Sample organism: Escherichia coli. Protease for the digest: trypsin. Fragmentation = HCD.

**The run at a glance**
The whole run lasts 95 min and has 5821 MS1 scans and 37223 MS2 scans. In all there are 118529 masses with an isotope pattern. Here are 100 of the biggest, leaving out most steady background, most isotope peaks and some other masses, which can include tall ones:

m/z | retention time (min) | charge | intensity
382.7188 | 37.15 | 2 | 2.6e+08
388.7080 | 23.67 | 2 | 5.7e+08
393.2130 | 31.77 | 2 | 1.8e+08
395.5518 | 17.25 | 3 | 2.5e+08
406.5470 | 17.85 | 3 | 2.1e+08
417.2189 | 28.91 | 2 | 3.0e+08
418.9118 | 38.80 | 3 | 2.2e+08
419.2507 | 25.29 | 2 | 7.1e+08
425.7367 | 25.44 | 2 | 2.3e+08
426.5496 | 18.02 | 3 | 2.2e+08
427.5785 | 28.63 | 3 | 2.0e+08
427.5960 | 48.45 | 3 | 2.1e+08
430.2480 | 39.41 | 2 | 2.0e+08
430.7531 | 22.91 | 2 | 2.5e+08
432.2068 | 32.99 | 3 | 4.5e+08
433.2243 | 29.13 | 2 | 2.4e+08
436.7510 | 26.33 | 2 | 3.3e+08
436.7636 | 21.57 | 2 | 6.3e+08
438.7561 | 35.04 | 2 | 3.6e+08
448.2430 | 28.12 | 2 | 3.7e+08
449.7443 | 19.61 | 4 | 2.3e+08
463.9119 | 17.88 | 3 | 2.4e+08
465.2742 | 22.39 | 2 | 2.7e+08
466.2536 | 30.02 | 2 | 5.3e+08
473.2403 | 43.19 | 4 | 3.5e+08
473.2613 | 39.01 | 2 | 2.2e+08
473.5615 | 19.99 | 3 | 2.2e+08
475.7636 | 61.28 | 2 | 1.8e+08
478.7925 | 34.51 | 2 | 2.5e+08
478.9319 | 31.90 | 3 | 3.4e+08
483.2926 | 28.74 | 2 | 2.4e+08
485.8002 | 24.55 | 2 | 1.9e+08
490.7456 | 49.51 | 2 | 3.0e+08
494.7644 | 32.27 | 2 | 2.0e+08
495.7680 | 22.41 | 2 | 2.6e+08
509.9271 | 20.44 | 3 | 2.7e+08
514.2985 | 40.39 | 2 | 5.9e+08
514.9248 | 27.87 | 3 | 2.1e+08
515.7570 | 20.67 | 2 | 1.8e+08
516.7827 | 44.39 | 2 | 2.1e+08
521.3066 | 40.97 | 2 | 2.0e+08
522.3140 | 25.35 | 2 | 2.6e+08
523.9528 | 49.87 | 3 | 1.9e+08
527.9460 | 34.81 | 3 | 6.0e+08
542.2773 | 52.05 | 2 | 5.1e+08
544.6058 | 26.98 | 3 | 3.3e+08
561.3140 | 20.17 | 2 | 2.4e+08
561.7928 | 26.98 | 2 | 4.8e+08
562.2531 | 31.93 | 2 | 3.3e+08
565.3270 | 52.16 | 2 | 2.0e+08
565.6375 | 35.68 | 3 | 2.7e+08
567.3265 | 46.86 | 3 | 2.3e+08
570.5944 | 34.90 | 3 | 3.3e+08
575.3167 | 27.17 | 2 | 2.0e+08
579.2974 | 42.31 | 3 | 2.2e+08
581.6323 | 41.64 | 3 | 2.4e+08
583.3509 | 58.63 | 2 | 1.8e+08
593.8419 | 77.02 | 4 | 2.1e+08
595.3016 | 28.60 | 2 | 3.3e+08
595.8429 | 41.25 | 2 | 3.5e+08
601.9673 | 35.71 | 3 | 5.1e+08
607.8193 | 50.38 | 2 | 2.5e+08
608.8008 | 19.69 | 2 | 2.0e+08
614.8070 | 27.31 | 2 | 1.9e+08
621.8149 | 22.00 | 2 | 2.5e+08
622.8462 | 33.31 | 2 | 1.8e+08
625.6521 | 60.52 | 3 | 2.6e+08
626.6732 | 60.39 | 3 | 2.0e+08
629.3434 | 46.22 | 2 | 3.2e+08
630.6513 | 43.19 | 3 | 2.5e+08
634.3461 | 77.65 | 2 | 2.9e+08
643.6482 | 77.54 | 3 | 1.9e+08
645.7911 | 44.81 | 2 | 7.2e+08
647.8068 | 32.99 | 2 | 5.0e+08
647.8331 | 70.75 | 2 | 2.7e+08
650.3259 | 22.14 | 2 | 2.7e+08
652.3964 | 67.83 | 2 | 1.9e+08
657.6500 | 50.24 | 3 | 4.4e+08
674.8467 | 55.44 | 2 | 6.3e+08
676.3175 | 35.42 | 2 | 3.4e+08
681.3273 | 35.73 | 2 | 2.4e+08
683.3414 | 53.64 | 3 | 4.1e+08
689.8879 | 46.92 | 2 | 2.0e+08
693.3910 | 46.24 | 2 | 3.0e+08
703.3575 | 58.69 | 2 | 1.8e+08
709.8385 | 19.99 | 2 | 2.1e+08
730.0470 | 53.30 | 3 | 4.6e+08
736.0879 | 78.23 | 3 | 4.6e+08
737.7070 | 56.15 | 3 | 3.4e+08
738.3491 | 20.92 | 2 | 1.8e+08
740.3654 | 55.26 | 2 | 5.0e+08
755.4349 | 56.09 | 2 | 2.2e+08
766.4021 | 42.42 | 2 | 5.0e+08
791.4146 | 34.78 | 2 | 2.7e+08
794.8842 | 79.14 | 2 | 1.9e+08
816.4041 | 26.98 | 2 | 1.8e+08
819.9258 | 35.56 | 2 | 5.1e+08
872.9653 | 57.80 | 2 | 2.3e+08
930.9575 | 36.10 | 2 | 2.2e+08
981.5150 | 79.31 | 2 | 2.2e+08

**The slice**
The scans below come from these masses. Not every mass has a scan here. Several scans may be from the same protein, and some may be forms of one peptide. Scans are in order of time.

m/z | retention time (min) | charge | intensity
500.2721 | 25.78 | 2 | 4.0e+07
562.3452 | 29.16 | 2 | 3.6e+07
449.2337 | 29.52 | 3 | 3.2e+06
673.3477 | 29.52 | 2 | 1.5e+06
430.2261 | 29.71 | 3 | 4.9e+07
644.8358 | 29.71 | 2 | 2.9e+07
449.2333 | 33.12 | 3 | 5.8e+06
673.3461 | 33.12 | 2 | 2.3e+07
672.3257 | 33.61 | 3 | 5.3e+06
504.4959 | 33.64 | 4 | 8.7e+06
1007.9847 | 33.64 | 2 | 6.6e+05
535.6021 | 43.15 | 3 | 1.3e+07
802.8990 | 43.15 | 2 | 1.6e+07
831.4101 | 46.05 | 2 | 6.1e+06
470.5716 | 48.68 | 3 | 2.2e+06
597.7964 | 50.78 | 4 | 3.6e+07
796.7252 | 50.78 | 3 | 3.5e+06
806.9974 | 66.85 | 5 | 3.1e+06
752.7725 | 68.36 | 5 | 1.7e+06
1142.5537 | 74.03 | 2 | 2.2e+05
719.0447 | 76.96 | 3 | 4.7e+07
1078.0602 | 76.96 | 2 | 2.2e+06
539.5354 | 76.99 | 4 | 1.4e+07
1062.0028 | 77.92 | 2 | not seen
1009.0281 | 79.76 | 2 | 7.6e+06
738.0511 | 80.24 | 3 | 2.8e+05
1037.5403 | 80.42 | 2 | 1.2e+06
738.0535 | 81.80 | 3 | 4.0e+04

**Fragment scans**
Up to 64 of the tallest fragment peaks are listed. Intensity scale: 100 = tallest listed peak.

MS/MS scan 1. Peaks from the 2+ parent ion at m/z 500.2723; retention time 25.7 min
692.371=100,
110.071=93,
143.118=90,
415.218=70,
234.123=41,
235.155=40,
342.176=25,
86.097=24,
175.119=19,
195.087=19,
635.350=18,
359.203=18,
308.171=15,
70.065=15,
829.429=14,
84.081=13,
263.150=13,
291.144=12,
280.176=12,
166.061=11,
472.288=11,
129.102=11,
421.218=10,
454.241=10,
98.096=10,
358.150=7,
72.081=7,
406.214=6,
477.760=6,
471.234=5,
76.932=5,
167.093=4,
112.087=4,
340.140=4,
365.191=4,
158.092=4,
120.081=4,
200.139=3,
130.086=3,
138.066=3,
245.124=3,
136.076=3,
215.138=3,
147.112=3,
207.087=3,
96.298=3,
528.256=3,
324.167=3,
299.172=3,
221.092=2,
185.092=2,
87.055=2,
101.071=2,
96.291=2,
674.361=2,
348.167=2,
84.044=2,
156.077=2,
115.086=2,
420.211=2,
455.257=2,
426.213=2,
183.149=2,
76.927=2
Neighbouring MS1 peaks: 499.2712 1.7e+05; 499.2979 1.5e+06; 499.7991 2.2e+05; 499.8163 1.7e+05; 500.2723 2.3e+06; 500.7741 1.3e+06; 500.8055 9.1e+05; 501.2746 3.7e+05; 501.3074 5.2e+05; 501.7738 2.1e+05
Call: (cam)-LHGYLPSR
Certainty: 80%
Runners-up: none of these - 20%
From: Pyruvate dehydrogenase E1 component (aceE, P0AFG9), if the peptide is right
Fragment ions:
70.065: imm. P
86.097: imm. L/I
110.071: imm. H
112.087: imm. R-NH3
136.076: imm. Y
143.118: a1
158.092: y1-NH3
167.093: int HG-CO
175.119: y1
185.092: int PS
195.087: int HG
221.092: int GY
245.124: y2-NH3
280.176: a2
308.171: b2
342.176: y3-NH3
358.150: int HGY
359.203: y3
365.191: b3
406.214: y7-H2O++
415.218: y7++
455.257: y4-NH3
471.234: int HGYL
472.288: y4
528.256: b4
635.350: y5
674.361: y6-H2O
692.371: y6
829.429: y7

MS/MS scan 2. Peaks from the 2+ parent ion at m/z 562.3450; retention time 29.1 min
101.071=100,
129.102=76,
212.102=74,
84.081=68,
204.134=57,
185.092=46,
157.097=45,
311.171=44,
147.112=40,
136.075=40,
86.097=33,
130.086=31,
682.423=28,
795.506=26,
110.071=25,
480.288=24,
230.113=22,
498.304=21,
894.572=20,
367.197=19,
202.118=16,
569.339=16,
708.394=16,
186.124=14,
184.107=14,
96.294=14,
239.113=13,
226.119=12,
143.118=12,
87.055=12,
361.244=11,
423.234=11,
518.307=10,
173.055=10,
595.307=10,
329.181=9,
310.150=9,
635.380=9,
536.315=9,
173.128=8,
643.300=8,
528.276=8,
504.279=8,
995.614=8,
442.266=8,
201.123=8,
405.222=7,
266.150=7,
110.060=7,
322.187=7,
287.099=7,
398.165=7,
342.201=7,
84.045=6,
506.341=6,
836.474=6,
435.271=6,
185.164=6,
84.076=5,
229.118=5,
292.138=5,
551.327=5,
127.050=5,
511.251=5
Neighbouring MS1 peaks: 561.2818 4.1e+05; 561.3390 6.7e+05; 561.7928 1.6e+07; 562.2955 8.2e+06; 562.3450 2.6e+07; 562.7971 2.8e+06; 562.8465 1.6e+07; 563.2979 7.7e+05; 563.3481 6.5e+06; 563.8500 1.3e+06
Call: (cam)-ATVILAHTIK
Certainty: 80%
Runners-up: none of these - 20%
From: Pyruvate dehydrogenase E1 component (aceE, P0AFG9), if the peptide is right
Fragment ions:
84.081: imm. K-NH3
86.097: imm. L/I
101.071: a1
110.071: imm. H
129.102: y1-H2O
130.086: y1-NH3
147.112: y1
173.128: int TV-CO
201.123: int TV
202.118: a2
212.102: b2-H2O
230.113: b2
239.113: int HT
292.138: int AHT-H2O
310.150: int AHT
311.171: b3-H2O
322.187: int LAH
329.181: b3
361.244: y3
423.234: int LAHT
435.271: int ILAH
442.266: b4
480.288: y4-H2O
498.304: y4
551.327: y5-H2O
569.339: y5
682.423: y6
795.506: y7
894.572: y8
995.614: y9

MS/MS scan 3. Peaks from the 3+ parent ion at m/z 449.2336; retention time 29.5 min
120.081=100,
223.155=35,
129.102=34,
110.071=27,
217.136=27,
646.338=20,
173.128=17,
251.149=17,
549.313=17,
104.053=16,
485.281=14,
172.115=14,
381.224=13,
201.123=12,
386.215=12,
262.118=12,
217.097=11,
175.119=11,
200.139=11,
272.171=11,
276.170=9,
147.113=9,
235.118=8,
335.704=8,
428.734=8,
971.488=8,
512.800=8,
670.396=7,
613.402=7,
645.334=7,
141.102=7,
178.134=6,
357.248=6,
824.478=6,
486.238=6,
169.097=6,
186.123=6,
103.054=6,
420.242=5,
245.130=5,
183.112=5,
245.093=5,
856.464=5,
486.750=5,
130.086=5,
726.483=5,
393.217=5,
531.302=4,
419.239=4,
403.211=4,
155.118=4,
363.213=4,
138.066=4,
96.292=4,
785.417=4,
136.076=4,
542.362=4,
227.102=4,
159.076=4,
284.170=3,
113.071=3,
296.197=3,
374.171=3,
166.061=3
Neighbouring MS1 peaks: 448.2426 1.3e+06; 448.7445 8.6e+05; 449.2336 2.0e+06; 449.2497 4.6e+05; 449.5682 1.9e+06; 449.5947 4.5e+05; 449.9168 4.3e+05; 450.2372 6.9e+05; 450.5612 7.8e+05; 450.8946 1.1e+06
Call: FNIDADK(cam)VNPR
Certainty: 90%
From: Pyruvate dehydrogenase E1 component (aceE, P0AFG9)
Fragment ions:
120.081: imm. F
175.119: y1
245.093: b2-NH3
262.118: b2
272.171: y2
335.704: y5++
386.215: y3
393.217: y6++
428.734: y7++
485.281: y4
670.396: y5
785.417: y6
856.464: y7
971.488: y8

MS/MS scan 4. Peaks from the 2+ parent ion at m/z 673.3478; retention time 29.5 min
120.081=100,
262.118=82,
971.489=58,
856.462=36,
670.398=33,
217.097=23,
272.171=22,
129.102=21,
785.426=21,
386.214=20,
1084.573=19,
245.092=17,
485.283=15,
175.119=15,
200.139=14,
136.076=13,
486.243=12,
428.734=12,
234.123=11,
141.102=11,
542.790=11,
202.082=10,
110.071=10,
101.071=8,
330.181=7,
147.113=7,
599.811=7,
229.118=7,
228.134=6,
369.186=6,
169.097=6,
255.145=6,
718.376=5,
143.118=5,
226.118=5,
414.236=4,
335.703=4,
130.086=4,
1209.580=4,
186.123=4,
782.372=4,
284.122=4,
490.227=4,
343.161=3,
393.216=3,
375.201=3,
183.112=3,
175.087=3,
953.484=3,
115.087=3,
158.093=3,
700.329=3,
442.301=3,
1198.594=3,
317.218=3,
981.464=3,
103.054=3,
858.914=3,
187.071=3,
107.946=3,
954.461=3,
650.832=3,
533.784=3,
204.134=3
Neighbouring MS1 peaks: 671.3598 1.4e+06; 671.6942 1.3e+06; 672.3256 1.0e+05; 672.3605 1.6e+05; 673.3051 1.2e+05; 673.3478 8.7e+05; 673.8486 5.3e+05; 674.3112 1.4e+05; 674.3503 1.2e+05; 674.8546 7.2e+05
The same neutral mass as scan 3, at another charge and at about the same time. The peaks in common include scan 3's y4, y5, y5++, y6, y6++, y7, y7++ and y8.
Call: FNIDADK(cam)VNPR
Certainty: 75%
Runners-up: none of these - 25%
From: Pyruvate dehydrogenase E1 component (aceE, P0AFG9), if the peptide is right
Fragment ions:
120.081: imm. F
158.093: y1-NH3
175.119: y1
187.071: int DA
200.139: int NI-CO
228.134: int NI
229.118: int ID
234.123: a2
245.092: b2-NH3
255.145: y2-NH3
262.118: b2
272.171: y2
335.703: y5++
343.161: int NID
369.186: y3-NH3
375.201: b3
386.214: y3
393.216: y6++
428.734: y7++
485.283: y4
486.243: y8++
490.227: b4
533.784: y9-H2O++
542.790: y9++
599.811: y10++
670.398: y5
785.426: y6
856.462: y7
953.484: y8-H2O
954.461: y8-NH3
971.489: y8
1084.573: y9

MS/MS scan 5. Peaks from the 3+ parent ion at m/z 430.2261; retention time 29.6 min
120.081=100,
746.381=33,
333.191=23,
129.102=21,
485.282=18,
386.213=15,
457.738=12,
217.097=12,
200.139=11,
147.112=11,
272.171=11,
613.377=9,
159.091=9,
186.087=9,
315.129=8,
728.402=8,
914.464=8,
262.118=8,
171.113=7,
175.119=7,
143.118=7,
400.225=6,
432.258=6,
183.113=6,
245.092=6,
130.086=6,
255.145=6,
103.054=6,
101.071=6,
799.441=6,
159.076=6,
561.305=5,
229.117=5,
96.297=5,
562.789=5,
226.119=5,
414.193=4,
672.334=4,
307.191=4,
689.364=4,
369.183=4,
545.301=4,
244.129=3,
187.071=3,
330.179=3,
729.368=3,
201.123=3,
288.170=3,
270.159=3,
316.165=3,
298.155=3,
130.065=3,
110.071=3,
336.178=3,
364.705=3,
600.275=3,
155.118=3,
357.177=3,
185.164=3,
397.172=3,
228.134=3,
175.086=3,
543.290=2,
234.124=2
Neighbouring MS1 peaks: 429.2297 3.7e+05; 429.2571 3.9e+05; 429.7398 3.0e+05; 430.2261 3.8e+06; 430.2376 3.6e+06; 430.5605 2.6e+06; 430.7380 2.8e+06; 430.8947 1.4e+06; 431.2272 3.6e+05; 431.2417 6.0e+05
Against scan 3, the neutral mass is about 57.02 Da lighter. Shared peaks include scan 3's b2, y1, y2, y3 and y4. Moved by the same mass, divided by the ion's charge: that scan's y5 to 613.377, y5++ to 307.191, y6 to 728.402, y6++ to 364.705, y7 to 799.441.
Call: FNIDADKVNPR
Certainty: 99%
From: Pyruvate dehydrogenase E1 component (aceE, P0AFG9)
Fragment ions:
120.081: imm. F
159.076: int DA-CO
175.119: y1
187.071: int DA
200.139: int NI-CO
201.123: int ID-CO
228.134: int NI
229.117: int ID
234.124: a2
244.129: int DK
245.092: b2-NH3
255.145: y2-NH3
262.118: b2
272.171: y2
307.191: y5++
364.705: y6++
369.183: y3-NH3
386.213: y3
400.225: y7++
457.738: y8++
485.282: y4
562.789: y10-NH3++
613.377: y5
728.402: y6
799.441: y7
914.464: y8

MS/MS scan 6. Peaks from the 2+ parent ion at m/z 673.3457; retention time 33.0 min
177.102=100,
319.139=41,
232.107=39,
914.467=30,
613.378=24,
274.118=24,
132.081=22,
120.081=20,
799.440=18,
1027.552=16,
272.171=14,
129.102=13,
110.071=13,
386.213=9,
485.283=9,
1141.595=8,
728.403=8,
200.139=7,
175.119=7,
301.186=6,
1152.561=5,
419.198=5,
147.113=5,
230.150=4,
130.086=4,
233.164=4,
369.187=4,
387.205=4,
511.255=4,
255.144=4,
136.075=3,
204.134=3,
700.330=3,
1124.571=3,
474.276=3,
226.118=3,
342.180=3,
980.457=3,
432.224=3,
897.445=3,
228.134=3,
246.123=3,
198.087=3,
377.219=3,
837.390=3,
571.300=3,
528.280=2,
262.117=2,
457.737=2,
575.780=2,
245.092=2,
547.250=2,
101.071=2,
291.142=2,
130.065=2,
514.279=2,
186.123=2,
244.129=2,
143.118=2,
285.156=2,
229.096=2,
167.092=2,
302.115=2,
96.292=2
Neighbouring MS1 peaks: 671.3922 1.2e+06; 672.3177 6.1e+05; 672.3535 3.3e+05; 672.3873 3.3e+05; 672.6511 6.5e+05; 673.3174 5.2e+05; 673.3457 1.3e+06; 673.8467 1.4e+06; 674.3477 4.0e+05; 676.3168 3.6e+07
The same neutral mass as scan 3, in a different charge state, but 4 min later. A modification may sit on another residue here, which would move the fragments between the two sites. Shared peaks include that scan's y1, y2, y3 and y4.
Call: (cam)-FNIDADKVNPR
Certainty: 85%
Runners-up: none of these - 15%
From: Pyruvate dehydrogenase E1 component (aceE, P0AFG9)
Fragment ions:
120.081: imm. F
175.119: y1
177.102: a1
200.139: int NI-CO
228.134: int NI
244.129: int DK
255.144: y2-NH3
272.171: y2
291.142: a2
302.115: b2-NH3
319.139: b2
369.187: y3-NH3
386.213: y3
432.224: b3
457.737: y8++
485.283: y4
514.279: y9++
547.250: b4
571.300: y10++
613.378: y5
728.403: y6
799.440: y7
897.445: y8-NH3
914.467: y8
1027.552: y9
1124.571: y10-NH3
1141.595: y10

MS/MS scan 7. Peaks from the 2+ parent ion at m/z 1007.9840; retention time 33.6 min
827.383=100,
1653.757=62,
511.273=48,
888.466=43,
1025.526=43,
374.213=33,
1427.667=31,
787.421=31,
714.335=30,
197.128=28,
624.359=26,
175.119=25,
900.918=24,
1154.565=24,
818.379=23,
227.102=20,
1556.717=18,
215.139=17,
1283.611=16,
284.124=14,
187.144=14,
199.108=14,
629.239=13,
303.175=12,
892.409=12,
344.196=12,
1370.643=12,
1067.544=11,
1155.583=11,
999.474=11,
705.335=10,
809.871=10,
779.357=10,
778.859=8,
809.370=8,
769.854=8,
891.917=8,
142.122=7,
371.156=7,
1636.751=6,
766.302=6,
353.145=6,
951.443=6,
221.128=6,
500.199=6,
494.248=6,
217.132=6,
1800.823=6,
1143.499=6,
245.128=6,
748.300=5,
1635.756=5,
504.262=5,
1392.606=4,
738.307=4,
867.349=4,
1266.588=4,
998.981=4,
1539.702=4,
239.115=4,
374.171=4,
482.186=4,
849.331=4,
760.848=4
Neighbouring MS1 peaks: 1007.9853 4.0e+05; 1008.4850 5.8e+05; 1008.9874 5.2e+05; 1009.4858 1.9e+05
Call: ITFPEGSEEHTYLHAQR
Certainty: 99%
From: Pyruvate dehydrogenase E1 component (aceE, P0AFG9)
Fragment ions:
175.119: y1
187.144: a2
197.128: b2-H2O
199.108: int PE-CO
215.139: b2
217.132: int FP-CO
227.102: int PE
239.115: int HT
245.128: int FP
284.124: int PEG
303.175: y2
344.196: b3-H2O
371.156: int PEGS
374.171: int FPE
374.213: y3
494.248: y4-NH3
500.199: int PEGSE
504.262: y8-H2O++
511.273: y4
624.359: y5
629.239: int PEGSEE
705.335: y12-H2O++
714.335: y12++
769.854: y13-H2O++
778.859: y13++
779.357: y13++ iso1
787.421: y6
818.379: y14-H2O++
827.383: y14++
888.466: y7
891.917: y15-H2O++
892.409: y15-NH3++
900.918: y15++
951.443: y16++
998.981: parent-H2O++
999.474: parent-NH3++
1025.526: y8
1154.565: y9
1266.588: y10-NH3
1283.611: y10
1370.643: y11
1427.667: y12
1556.717: y13
1635.756: y14-H2O
1636.751: y14-NH3
1653.757: y14
1800.823: y15

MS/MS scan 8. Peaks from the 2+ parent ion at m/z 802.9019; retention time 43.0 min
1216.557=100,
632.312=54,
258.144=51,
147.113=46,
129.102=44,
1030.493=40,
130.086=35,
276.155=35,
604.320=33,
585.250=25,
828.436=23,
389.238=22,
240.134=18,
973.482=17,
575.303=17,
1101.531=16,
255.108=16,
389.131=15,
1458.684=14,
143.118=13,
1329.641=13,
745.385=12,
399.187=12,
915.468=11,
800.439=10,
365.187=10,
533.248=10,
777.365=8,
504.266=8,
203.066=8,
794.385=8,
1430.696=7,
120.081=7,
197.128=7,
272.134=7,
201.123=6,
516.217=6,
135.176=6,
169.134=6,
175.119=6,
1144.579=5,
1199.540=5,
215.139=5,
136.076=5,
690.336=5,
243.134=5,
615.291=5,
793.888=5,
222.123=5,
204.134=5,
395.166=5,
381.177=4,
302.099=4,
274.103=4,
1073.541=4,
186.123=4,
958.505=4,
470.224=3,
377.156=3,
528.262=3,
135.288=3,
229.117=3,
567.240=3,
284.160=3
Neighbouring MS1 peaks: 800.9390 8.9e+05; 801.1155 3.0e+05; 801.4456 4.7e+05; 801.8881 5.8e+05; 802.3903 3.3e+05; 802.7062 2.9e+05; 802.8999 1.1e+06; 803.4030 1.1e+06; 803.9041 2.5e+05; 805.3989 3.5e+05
Call: DRFNVPVSDADIEK
Certainty: 99%
From: Pyruvate dehydrogenase E1 component (aceE, P0AFG9)
Fragment ions:
120.081: imm. F
129.102: y1-H2O
130.086: y1-NH3
147.113: y1
169.134: int VP-CO
197.128: int VP
201.123: int DI-CO
203.066: int SD
215.139: int IE-CO
229.117: int DI
243.134: int IE
255.108: b2-NH3
258.144: y2-H2O
272.134: b2
274.103: int SDA
276.155: y2
284.160: int PVS
302.099: int DAD
389.131: int SDAD
389.238: y3
399.187: int PVSD
470.224: int PVSDA
504.266: y4
516.217: b4-NH3
528.262: y10-NH3++
533.248: b4
575.303: y5
585.250: int PVSDAD
604.320: a5
615.291: b5-NH3
632.312: b5
690.336: y6
745.385: y13++
777.365: y7
793.888: parent-H2O++
794.385: parent-NH3++
800.439: a7
828.436: b7
915.468: b8
973.482: y9
1030.493: b9
1073.541: a10
1101.531: b10
1199.540: b11-NH3
1216.557: b11
1329.641: b12
1430.696: a13
1458.684: b13

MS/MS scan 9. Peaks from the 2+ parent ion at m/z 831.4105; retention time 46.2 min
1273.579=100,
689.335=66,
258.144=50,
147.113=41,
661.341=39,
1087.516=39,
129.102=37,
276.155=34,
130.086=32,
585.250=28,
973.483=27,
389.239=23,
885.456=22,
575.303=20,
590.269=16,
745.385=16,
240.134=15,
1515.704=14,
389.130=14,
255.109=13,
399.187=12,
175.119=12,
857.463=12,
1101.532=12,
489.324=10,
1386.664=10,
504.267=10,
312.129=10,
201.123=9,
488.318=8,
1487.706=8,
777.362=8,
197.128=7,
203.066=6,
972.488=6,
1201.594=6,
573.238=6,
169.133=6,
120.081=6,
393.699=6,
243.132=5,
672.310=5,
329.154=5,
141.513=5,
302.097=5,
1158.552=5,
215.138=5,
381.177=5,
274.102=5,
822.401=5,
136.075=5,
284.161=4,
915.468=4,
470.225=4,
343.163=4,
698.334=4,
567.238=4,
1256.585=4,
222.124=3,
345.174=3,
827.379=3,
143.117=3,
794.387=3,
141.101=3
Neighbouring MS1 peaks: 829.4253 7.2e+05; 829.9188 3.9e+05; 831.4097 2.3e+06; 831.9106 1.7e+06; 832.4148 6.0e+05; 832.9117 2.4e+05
Against scan 8, this peptide measures about 57.02 Da heavier. The peaks in common include that scan's y1, y2, y3, y4, y5, y7, y9 and y13++. Moved by the same mass: that scan's b2 to 329.154, b4 to 590.269, b5 to 689.335, b7 to 885.456, b8 to 972.488.
Call: (cam)-DRFNVPVSDADIEK
Certainty: 75%
Runners-up: D(cam)RFNVPVSDADIEK - 15%
From: Pyruvate dehydrogenase E1 component (aceE, P0AFG9)
Fragment ions (best match):
120.081: imm. F
129.102: y1-H2O
130.086: y1-NH3
147.113: y1
169.133: int VP-CO
197.128: int VP
203.066: int SD
215.138: int IE-CO
243.132: int IE
258.144: y2-H2O
274.102: int SDA
276.155: y2
284.161: int PVS
302.097: int DAD
312.129: b2-NH3
329.154: b2
389.130: int SDAD
389.239: y3
399.187: int PVSD
470.225: int PVSDA
504.267: y4
573.238: b4-NH3
575.303: y5
585.250: int PVSDAD
590.269: b4
661.341: a5
672.310: b5-NH3
689.335: b5
745.385: y13++
777.362: y7
822.401: parent-H2O++
857.463: a7
885.456: b7
972.488: b8
973.483: y9
1087.516: b9
1158.552: b10
1273.579: b11
1386.664: b12
1487.706: a13
1515.704: b13

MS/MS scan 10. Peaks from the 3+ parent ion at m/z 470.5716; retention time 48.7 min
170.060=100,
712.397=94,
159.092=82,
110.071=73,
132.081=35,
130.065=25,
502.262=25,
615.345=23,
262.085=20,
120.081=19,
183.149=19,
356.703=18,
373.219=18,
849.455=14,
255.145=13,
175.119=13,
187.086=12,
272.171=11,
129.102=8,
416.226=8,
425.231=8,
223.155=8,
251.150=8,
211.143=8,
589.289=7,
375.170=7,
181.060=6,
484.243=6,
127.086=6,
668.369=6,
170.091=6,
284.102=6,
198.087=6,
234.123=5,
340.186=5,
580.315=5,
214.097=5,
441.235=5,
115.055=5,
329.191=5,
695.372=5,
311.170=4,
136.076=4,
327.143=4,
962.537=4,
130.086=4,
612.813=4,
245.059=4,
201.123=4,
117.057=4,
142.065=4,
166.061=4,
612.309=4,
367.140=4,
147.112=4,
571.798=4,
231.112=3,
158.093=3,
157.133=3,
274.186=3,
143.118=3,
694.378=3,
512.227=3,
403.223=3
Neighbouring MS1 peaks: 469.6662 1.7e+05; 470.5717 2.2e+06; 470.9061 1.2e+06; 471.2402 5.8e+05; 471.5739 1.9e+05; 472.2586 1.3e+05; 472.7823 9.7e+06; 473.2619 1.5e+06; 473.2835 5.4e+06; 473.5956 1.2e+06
Call: WNM(ox)LHPLETPR
Certainty: 99%
From: Pyruvate dehydrogenase E1 component (aceE, P0AFG9)
Fragment ions:
110.071: imm. H
158.093: y1-NH3
159.092: imm. W
175.119: y1
183.149: int PL-CO
211.143: int PL
223.155: int LH-CO
251.150: int LH
255.145: y2-NH3
262.085: int NM(ox)
272.171: y2
284.102: b2-NH3
340.186: int PLE
356.703: y6++
373.219: y3
375.170: int NM(ox)L
416.226: y7-H2O++
425.231: y7++
441.235: int PLET
502.262: y4
512.227: int NM(ox)LH
580.315: y10-CH4SO++
612.309: y10++
612.813: y10++ iso1
615.345: y5
695.372: y6-NH3
712.397: y6
849.455: y7
962.537: y8

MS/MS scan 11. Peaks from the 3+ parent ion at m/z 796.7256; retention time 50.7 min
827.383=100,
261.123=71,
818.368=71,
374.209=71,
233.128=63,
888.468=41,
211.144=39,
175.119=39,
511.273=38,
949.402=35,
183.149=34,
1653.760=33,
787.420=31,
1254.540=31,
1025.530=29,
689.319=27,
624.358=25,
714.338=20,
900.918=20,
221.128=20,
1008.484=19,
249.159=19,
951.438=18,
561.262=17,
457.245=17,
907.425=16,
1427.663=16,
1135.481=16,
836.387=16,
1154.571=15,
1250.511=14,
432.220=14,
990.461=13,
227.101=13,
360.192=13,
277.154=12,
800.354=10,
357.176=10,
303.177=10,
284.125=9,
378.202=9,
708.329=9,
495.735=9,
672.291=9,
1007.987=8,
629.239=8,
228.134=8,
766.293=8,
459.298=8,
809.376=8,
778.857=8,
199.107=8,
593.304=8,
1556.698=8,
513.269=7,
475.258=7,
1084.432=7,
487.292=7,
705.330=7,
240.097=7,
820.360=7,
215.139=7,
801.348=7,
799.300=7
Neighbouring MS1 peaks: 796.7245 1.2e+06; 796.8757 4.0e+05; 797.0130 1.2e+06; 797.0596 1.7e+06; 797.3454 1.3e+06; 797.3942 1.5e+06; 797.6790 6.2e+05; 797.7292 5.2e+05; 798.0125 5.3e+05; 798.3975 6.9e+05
Compared with scan 7, the neutral mass is about 373.20 Da heavier. Shared peaks include that scan's y12, y12++, y13, y13++, y14, y14++, y15++ and y16++.
Call: LPYITFPEGSEEHTYLHAQR
Certainty: 99%
From: Pyruvate dehydrogenase E1 component (aceE, P0AFG9)
Fragment ions:
175.119: y1
183.149: a2
199.107: int PE-CO
211.144: b2
215.139: int IT
227.101: int PE
233.128: int PY-CO
249.159: int YI-CO
261.123: int PY
277.154: int YI
284.125: int PEG
303.177: y2
360.192: int YIT-H2O
374.209: b3
378.202: int YIT
459.298: a4
475.258: int PYIT
487.292: b4
511.273: y4
513.269: y8++
624.358: y5
629.239: int PEGSEE
705.330: y12-H2O++
714.338: y12++
778.857: y13++
787.420: y6
827.383: y14++
888.468: y7
900.918: y15++
951.438: y16++
1007.987: b17++
1008.484: b17++ iso1
1025.530: y8
1154.571: y9
1427.663: y12
1556.698: y13
1653.760: y14

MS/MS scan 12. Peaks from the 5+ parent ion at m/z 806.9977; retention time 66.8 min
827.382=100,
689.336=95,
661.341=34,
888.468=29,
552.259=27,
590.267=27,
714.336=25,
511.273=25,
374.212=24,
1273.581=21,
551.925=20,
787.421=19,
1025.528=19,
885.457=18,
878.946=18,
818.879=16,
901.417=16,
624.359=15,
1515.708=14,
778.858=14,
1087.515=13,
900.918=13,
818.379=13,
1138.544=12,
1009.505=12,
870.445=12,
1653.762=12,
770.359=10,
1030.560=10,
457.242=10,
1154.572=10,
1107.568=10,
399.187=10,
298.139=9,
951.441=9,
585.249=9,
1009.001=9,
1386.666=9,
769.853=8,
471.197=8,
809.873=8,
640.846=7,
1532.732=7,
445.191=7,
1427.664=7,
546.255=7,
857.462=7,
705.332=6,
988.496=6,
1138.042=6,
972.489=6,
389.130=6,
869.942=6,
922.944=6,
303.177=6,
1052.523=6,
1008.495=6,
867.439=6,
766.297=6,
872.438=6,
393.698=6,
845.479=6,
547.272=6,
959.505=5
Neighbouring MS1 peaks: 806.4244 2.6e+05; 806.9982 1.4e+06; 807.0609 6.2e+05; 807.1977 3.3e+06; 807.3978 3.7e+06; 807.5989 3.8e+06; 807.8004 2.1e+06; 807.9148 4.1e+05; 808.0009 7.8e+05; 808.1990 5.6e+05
Compared with scan 11, this peptide measures about 1642.80 Da heavier. Recurring here: that scan's y9, y12, y12++, y13++, y14, y14++, y15++ and y16++.
Call: (cam)-DRFNVPVSDADIEKLPYITFPEGSEEHTYLHAQR
Certainty: 65%
Runners-up: none of these - 35%
From: Pyruvate dehydrogenase E1 component (aceE, P0AFG9), if the peptide is right
Fragment ions:
303.177: y2
374.212: y3
389.130: int SDAD
393.698: b6++
399.187: int PVSD
511.273: y4
551.925: y14+++
552.259: y14+++ iso1
585.249: int PVSDAD
590.267: b4
624.359: y5
661.341: a5
689.336: b5
705.332: y12-H2O++
714.336: y12++
769.853: y13-H2O++
770.359: y13-H2O++ iso1
778.858: y13++
787.421: y6
818.379: y14-H2O++
818.879: y14-H2O++ iso1
827.382: y14++
857.462: a7
867.439: b7-H2O
869.942: b15-H2O++
870.445: b15-H2O++ iso1
878.946: b15++
885.457: b7
888.468: y7
900.918: y15++
901.417: y15++ iso1
951.441: y16++
972.489: b8
1008.495: y8-NH3
1009.001: b17++
1009.505: b17++ iso1
1025.528: y8
1087.515: b9
1138.042: y19++
1138.544: y19++ iso1
1154.572: y9
1273.581: b11
1386.666: b12
1427.664: y12
1515.708: b13
1653.762: y14

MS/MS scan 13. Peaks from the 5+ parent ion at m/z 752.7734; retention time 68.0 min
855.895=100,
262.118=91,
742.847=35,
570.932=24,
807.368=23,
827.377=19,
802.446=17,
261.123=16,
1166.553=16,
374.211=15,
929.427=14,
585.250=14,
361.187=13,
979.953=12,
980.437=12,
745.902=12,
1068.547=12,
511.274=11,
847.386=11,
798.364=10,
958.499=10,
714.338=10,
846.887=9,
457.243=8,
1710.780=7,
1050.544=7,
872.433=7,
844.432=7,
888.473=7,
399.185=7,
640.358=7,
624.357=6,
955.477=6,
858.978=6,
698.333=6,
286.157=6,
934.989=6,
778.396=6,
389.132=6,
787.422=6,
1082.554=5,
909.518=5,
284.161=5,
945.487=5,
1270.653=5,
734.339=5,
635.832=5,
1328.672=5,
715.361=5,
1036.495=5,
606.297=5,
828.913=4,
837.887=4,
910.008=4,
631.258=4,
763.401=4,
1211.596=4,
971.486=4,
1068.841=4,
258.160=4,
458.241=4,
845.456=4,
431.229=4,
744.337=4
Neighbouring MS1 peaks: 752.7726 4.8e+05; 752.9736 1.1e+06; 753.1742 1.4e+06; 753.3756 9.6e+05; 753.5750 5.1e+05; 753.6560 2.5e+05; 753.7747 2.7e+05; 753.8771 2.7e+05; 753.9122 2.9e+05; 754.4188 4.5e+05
Against scan 11, this peptide measures about 1371.68 Da heavier. The peaks in common include that scan's y4, y5, y6 and y7.
Call: FNVPVSDADIEKLPYITFPEGSEEH(cam)TYLHAQR
Certainty: 70%
Runners-up: none of these - 30%
From: Pyruvate dehydrogenase E1 component (aceE, P0AFG9), if the peptide is right
Fragment ions:
261.123: int PY
262.118: b2
284.161: int PVS
361.187: b3
374.211: y3
389.132: int SDAD
399.185: int PVSD
458.241: b4
511.274: y4
570.932: y14+++
585.250: int PVSDAD
606.297: y9++
624.357: y5
714.338: y11++
734.339: y12-NH3++
742.847: y12++
763.401: b14++
787.422: y6
798.364: y13-H2O++
807.368: y13++
846.887: y14-H2O++
847.386: y14-NH3++
855.895: y14++
888.473: y7
929.427: y15++
979.953: y16++
1036.495: y17++
1082.554: y8
1166.553: y19++
1211.596: y9
1710.780: y14

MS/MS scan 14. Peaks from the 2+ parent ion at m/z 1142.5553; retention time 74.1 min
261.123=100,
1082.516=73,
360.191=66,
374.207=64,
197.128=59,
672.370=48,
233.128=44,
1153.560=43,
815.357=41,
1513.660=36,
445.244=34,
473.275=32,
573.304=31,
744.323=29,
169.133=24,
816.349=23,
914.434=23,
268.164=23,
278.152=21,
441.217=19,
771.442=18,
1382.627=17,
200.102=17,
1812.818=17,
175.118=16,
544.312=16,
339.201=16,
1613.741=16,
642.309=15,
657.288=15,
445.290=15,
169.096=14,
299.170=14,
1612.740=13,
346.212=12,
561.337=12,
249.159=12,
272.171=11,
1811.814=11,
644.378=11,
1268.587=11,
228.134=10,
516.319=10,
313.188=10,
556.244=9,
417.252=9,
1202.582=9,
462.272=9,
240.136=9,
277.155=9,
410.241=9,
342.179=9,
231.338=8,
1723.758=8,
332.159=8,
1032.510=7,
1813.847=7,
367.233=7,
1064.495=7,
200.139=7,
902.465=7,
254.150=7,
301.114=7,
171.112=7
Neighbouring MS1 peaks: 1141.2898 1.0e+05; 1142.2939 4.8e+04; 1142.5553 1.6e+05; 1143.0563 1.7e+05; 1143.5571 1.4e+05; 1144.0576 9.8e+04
Call: VPYIAQVMNDAPAVASTDYMK
Certainty: 99%
From: Pyruvate dehydrogenase E1 component (aceE, P0AFG9)
Fragment ions:
169.096: int AP
169.133: a2
171.112: int AV
197.128: b2
200.102: int AQ
200.139: int QV-CO
228.134: int QV
240.136: int APA
249.159: int YI-CO
261.123: y2-NH3
268.164: int PAV
277.155: int YI
278.152: y2
299.170: int AQV
301.114: int NDA
313.188: int IAQ
339.201: int APAV
342.179: b3-H2O
360.191: b3
374.207: int PYI
441.217: y3
445.244: int PYIA
473.275: b4
516.319: a5
544.312: b5
556.244: y4
573.304: int PYIAQ
644.378: a6
657.288: y5
672.370: b6
744.323: y6
771.442: b7
815.357: y7
902.465: b8
914.434: y8
1064.495: y10-H2O
1082.516: y10
1153.560: y11
1202.582: b11
1268.587: y12
1382.627: y13
1513.660: y14
1612.740: y15
1613.741: y15 iso1
1723.758: y16-NH3
1811.814: y17
1812.818: y17 iso1

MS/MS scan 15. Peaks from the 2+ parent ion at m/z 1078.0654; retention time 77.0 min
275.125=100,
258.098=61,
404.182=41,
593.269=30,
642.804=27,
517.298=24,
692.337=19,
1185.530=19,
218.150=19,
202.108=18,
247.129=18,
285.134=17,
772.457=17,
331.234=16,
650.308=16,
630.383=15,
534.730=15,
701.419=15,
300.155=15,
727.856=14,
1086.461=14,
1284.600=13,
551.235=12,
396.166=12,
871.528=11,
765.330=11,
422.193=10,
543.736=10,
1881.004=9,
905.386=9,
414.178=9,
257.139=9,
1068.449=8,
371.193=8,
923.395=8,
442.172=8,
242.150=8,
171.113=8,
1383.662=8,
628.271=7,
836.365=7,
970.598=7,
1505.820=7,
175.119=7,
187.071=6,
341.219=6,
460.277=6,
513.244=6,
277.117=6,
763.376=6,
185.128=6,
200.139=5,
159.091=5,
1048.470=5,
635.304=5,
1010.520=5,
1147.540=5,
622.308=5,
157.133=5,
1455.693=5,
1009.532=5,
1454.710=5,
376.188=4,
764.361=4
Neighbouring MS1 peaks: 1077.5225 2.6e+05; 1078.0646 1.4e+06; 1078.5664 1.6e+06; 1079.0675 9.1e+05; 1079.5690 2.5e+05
Call: HHFEVDASYVVVAALGELAK
Certainty: 99%
From: Pyruvate dehydrogenase E1 component (aceE, P0AFG9)
Fragment ions:
157.133: int AL-CO
171.113: int VA
185.128: int AL
187.071: int DA
200.139: y2-H2O
218.150: y2
242.150: int VAA
247.129: a2
257.139: int HF-CO
275.125: b2
277.117: int FE
285.134: int HF
300.155: int LGE
331.234: y3
341.219: int VVAA
371.193: int ALGE
376.188: int FEV
396.166: int HFE-H2O
404.182: b3-H2O
414.178: int HFE
422.193: b3
460.277: y4
513.244: int HFEV
517.298: y5
551.235: b4
593.269: b10++
622.308: a5
630.383: y6
642.804: b11++
650.308: b5
692.337: b12++
701.419: y7
727.856: b13++
763.376: b14++
765.330: b6
772.457: y8
836.365: b7
871.528: y9
905.386: b8-H2O
923.395: b8
970.598: y10
1009.532: y19++
1068.449: b9-H2O
1086.461: b9
1185.530: b10
1284.600: b11
1383.662: b12
1454.710: b13
1505.820: y15
1881.004: y18

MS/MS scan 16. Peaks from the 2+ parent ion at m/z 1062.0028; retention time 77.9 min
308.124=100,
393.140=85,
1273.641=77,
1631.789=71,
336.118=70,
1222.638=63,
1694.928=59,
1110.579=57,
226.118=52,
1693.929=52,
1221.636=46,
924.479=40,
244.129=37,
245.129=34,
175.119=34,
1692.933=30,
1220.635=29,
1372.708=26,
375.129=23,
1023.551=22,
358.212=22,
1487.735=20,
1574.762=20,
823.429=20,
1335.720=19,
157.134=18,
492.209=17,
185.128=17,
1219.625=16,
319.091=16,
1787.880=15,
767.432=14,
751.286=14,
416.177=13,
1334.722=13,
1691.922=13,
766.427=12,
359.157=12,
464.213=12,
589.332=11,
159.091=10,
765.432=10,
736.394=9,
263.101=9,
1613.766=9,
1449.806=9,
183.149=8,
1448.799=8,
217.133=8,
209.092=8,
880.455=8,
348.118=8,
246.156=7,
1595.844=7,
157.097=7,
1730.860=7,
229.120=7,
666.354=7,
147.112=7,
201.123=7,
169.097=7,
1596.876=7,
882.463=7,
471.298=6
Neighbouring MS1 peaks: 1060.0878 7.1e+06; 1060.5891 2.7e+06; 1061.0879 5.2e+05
Call: (cam)-DYGVGSDVYSVTSFTELAR
Certainty: 65%
Runners-up: D(cam)YGVGSDVYSVTSFTELAR - 5%; none of these - 30%
From: Pyruvate dehydrogenase E1 component (aceE, P0AFG9), if the peptide is right
Fragment ions (best match):
157.097: int GV
157.134: int LA-CO
175.119: y1
185.128: int LA
201.123: int VT
226.118: int VGS-H2O
244.129: int VGS
246.156: y2
308.124: a2
336.118: b2
359.157: int VGSD
375.129: b3-H2O
393.140: b3
464.213: a4
492.209: b4
589.332: y5
736.394: y6
751.286: b7
823.429: y7
924.479: y8
1023.551: y9
1110.579: y10
1273.641: y11
1372.708: y12
1487.735: y13
1574.762: y14
1613.766: y15-H2O
1631.789: y15
1730.860: y16
1787.880: y17

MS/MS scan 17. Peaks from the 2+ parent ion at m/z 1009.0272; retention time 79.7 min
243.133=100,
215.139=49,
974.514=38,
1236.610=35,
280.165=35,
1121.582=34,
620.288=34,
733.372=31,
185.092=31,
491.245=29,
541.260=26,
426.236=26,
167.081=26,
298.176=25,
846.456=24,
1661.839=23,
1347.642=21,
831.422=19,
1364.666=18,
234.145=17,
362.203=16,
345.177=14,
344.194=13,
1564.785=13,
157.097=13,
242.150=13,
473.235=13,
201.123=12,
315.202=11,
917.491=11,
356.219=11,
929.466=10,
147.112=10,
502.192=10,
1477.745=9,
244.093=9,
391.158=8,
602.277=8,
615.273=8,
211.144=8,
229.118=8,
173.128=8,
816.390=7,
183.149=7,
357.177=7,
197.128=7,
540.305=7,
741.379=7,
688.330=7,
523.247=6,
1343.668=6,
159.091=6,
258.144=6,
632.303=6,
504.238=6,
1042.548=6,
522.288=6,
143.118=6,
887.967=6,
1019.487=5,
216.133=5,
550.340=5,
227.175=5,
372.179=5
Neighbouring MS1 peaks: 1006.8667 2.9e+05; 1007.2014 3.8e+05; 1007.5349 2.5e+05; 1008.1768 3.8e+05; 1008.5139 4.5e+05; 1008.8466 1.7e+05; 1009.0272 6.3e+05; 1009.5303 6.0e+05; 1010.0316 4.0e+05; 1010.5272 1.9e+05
Call: LELPSLQDFGALLEEQSK
Certainty: 99%
From: Pyruvate dehydrogenase E1 component (aceE, P0AFG9)
Fragment ions:
147.112: y1
157.097: int PS-CO
167.081: int PS-H2O
173.128: int SL-CO
183.149: int LP-CO
185.092: int PS
201.123: int SL
211.144: int LP
215.139: a2
216.133: y2-H2O
227.175: int LL
234.145: y2
242.150: int LQ
243.133: b2
244.093: int QD
280.165: int LPS-H2O
298.176: int LPS
344.194: y3-H2O
345.177: y3-NH3
356.219: b3
357.177: int LQD
362.203: y3
372.179: int LEE
391.158: int QDF
426.236: int PSLQ
473.235: y4-H2O
491.245: y4
522.288: b5-H2O
540.305: b5
541.260: int PSLQD
602.277: y5-H2O
620.288: y5
688.330: int PSLQDF
733.372: y6
831.422: y15++
846.456: y7
887.967: y16++
917.491: y8
974.514: y9
1121.582: y10
1236.610: y11
1347.642: y12-NH3
1364.666: y12
1477.745: y13
1564.785: y14
1661.839: y15

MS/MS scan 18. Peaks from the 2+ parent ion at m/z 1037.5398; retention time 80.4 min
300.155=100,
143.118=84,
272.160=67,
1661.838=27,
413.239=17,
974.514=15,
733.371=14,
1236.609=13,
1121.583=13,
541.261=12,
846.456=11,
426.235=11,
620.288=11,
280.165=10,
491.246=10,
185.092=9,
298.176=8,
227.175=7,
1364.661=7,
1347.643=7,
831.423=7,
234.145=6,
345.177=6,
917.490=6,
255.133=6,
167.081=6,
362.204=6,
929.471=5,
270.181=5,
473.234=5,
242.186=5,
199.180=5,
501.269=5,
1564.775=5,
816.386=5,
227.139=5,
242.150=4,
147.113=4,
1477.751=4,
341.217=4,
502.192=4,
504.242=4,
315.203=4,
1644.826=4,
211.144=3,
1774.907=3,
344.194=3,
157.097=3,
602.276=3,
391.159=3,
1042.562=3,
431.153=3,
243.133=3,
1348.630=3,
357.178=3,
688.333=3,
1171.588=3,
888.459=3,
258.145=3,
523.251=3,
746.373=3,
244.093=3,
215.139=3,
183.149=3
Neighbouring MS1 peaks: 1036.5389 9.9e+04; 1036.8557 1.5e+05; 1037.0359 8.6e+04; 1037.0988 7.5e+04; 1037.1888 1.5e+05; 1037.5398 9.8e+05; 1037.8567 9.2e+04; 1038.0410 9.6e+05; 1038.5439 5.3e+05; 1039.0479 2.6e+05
Against scan 17, this peptide measures about 57.03 Da heavier. Shared peaks include scan 17's y9, y10, y11, y12, y13, y14, y15 and y15++. Moved by the same mass: scan 17's b2 to 300.155, b3 to 413.239.
Call: (cam)-LELPSLQDFGALLEEQSK
Certainty: 65%
Runners-up: LE(cam)LPSLQDFGALLEEQSK - 5%; none of these - 30%
From: Pyruvate dehydrogenase E1 component (aceE, P0AFG9), if the peptide is right
Fragment ions (best match):
143.118: a1
147.113: y1
157.097: int PS-CO
167.081: int PS-H2O
183.149: int LP-CO
185.092: int PS
199.180: int LL-CO
211.144: int LP
215.139: int EL-CO
227.175: int LL
234.145: y2
242.150: int LQ
243.133: int EL
244.093: int QD
272.160: a2
280.165: int LPS-H2O
298.176: int LPS
300.155: b2
344.194: y3-H2O
345.177: y3-NH3
357.178: int LQD
362.204: y3
391.159: int QDF
413.239: b3
426.235: int PSLQ
473.234: y4-H2O
491.246: y4
504.242: int LQDF
541.261: int PSLQD
602.276: y5-H2O
620.288: y5
688.333: int PSLQDF
733.371: y6
831.423: y15++
846.456: y7
917.490: y8
974.514: y9
1121.583: y10
1236.609: y11
1347.643: y12-NH3
1364.661: y12
1477.751: y13
1564.775: y14
1661.838: y15
1774.907: y16

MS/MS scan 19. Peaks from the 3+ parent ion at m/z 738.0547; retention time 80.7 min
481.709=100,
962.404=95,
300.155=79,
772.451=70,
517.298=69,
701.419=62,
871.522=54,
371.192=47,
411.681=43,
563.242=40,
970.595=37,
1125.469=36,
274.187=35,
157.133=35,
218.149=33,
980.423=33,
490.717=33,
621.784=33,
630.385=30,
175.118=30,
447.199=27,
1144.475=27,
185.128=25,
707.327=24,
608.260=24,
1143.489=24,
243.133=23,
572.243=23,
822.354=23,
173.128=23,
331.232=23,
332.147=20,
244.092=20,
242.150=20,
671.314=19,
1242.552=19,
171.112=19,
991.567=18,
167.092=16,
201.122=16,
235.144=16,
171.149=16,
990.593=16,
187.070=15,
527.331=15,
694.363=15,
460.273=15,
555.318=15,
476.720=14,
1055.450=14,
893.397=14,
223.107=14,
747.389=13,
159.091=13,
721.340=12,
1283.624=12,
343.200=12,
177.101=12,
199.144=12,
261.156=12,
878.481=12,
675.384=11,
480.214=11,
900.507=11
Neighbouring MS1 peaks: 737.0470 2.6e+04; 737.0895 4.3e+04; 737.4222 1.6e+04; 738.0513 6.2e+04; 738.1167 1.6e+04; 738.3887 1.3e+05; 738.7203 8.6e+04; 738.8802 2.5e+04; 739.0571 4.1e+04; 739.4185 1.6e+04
Call: HH(cam)FEVDASYVVVAALGELAK
Certainty: 40%
Runners-up: H(cam)HFEVDASYVVVAALGELAK - 30%; (cam)-HHFEVDASYVVVAALGELAK - 5%; none of these - 25%
From: Pyruvate dehydrogenase E1 component (aceE, P0AFG9), if the peptide is right
Fragment ions (best match):
157.133: int AL-CO
171.112: int VA
171.149: int VV-CO
185.128: int AL
187.070: int DA
199.144: int VV
201.122: y2-NH3
218.149: y2
242.150: int VAA
243.133: int EL
300.155: int LGE
331.232: y3
332.147: b2
371.192: int ALGE
411.681: b6++
447.199: b7++
460.273: y4
481.709: b8-H2O++
490.717: b8++
517.298: y5
563.242: b9-H2O++
572.243: b9++
608.260: b4
621.784: b10++
630.385: y6
671.314: b11++
701.419: y7
707.327: b5
772.451: y8
822.354: b6
871.522: y9
893.397: b7
962.404: b8-H2O
970.595: y10
980.423: b8
1125.469: b9-H2O
1143.489: b9
1242.552: b10

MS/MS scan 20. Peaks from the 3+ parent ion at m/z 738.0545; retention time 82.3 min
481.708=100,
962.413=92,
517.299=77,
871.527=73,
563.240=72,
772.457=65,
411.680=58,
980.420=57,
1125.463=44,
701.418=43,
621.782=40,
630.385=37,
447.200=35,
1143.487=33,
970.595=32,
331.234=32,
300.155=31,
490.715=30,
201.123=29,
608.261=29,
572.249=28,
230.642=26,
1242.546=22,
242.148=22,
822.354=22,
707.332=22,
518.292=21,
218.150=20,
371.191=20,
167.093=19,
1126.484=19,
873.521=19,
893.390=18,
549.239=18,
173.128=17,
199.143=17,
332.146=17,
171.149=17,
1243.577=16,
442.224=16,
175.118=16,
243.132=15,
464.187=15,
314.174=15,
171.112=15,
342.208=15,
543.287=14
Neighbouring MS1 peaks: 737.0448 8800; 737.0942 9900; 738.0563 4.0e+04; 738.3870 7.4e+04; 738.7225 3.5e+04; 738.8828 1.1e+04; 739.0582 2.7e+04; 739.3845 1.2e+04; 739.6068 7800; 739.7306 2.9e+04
Call: HH(cam)FEVDASYVVVAALGELAK
Certainty: 25%
Runners-up: H(cam)HFEVDASYVVVAALGELAK - 25%; (cam)-HHFEVDASYVVVAALGELAK - 25%; none of these - 25%
From: Pyruvate dehydrogenase E1 component (aceE, P0AFG9), if the peptide is right
Fragment ions (best match):
171.112: int VA
171.149: int VV-CO
199.143: int VV
201.123: y2-NH3
218.150: y2
230.642: y4++
242.148: int VAA
243.132: int EL
300.155: int LGE
331.234: y3
332.146: b2
342.208: y7-H2O++
371.191: int ALGE
411.680: b6++
447.200: b7++
481.708: b8-H2O++
490.715: b8++
517.299: y5
563.240: b9-H2O++
572.249: b9++
608.261: b4
621.782: b10++
630.385: y6
701.418: y7
707.332: b5
772.457: y8
822.354: b6
871.527: y9
893.390: b7
962.413: b8-H2O
970.595: y10
980.420: b8
1125.463: b9-H2O
1143.487: b9
1242.546: b10

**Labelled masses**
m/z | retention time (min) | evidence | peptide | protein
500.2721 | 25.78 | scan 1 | (cam)-LHGYLPSR (uncertain) | aceE, if the peptide is right
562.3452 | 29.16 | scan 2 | (cam)-ATVILAHTIK (uncertain) | aceE, if the peptide is right
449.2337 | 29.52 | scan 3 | FNIDADK(cam)VNPR | aceE
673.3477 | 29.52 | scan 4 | FNIDADK(cam)VNPR (uncertain) | aceE, if the peptide is right
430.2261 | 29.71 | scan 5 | FNIDADKVNPR | aceE
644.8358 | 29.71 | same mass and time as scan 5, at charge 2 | FNIDADKVNPR | aceE
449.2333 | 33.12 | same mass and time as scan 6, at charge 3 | (cam)-FNIDADKVNPR | aceE
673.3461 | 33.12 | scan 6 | (cam)-FNIDADKVNPR | aceE
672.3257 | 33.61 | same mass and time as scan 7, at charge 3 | ITFPEGSEEHTYLHAQR | aceE
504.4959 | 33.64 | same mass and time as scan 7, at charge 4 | ITFPEGSEEHTYLHAQR | aceE
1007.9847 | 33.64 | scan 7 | ITFPEGSEEHTYLHAQR | aceE
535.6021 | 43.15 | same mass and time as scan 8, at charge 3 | DRFNVPVSDADIEK | aceE
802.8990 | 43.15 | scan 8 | DRFNVPVSDADIEK | aceE
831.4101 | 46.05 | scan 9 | (cam)-DRFNVPVSDADIEK (site uncertain) | aceE
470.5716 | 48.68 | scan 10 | WNM(ox)LHPLETPR | aceE
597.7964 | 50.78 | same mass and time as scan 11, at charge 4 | LPYITFPEGSEEHTYLHAQR | aceE
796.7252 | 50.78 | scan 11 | LPYITFPEGSEEHTYLHAQR | aceE
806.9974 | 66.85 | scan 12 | (cam)-DRFNVPVSDADIEKLPYITFPEGSEEHTYLHAQR (uncertain) | aceE, if the peptide is right
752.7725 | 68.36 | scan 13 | FNVPVSDADIEKLPYITFPEGSEEH(cam)TYLHAQR (uncertain) | aceE, if the peptide is right
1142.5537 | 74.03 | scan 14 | VPYIAQVMNDAPAVASTDYMK | aceE
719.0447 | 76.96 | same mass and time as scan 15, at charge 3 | HHFEVDASYVVVAALGELAK | aceE
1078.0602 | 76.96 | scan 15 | HHFEVDASYVVVAALGELAK | aceE
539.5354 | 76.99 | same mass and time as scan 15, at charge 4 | HHFEVDASYVVVAALGELAK | aceE
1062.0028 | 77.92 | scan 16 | (cam)-DYGVGSDVYSVTSFTELAR (uncertain) | aceE, if the peptide is right
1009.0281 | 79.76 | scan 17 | LELPSLQDFGALLEEQSK | aceE
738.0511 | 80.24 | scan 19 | HH(cam)FEVDASYVVVAALGELAK (only a guess) | aceE, if the peptide is right
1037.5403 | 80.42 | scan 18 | (cam)-LELPSLQDFGALLEEQSK (uncertain) | aceE, if the peptide is right
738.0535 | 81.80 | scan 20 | HH(cam)FEVDASYVVVAALGELAK (only a guess) | aceE, if the peptide is right

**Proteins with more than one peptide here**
- Scans 3, 5, 6, 7, 8, 9, 10, 11, 14, 15 and 17: 8 peptides of Pyruvate dehydrogenase E1 component (aceE, P0AFG9). These scans cover residues 423-456, 474-491, 775-806, 840-859 and 875-885 of its 887 residues. Scans 1, 2, 4, 12, 13, 16, 18, 19 and 20 may belong here too.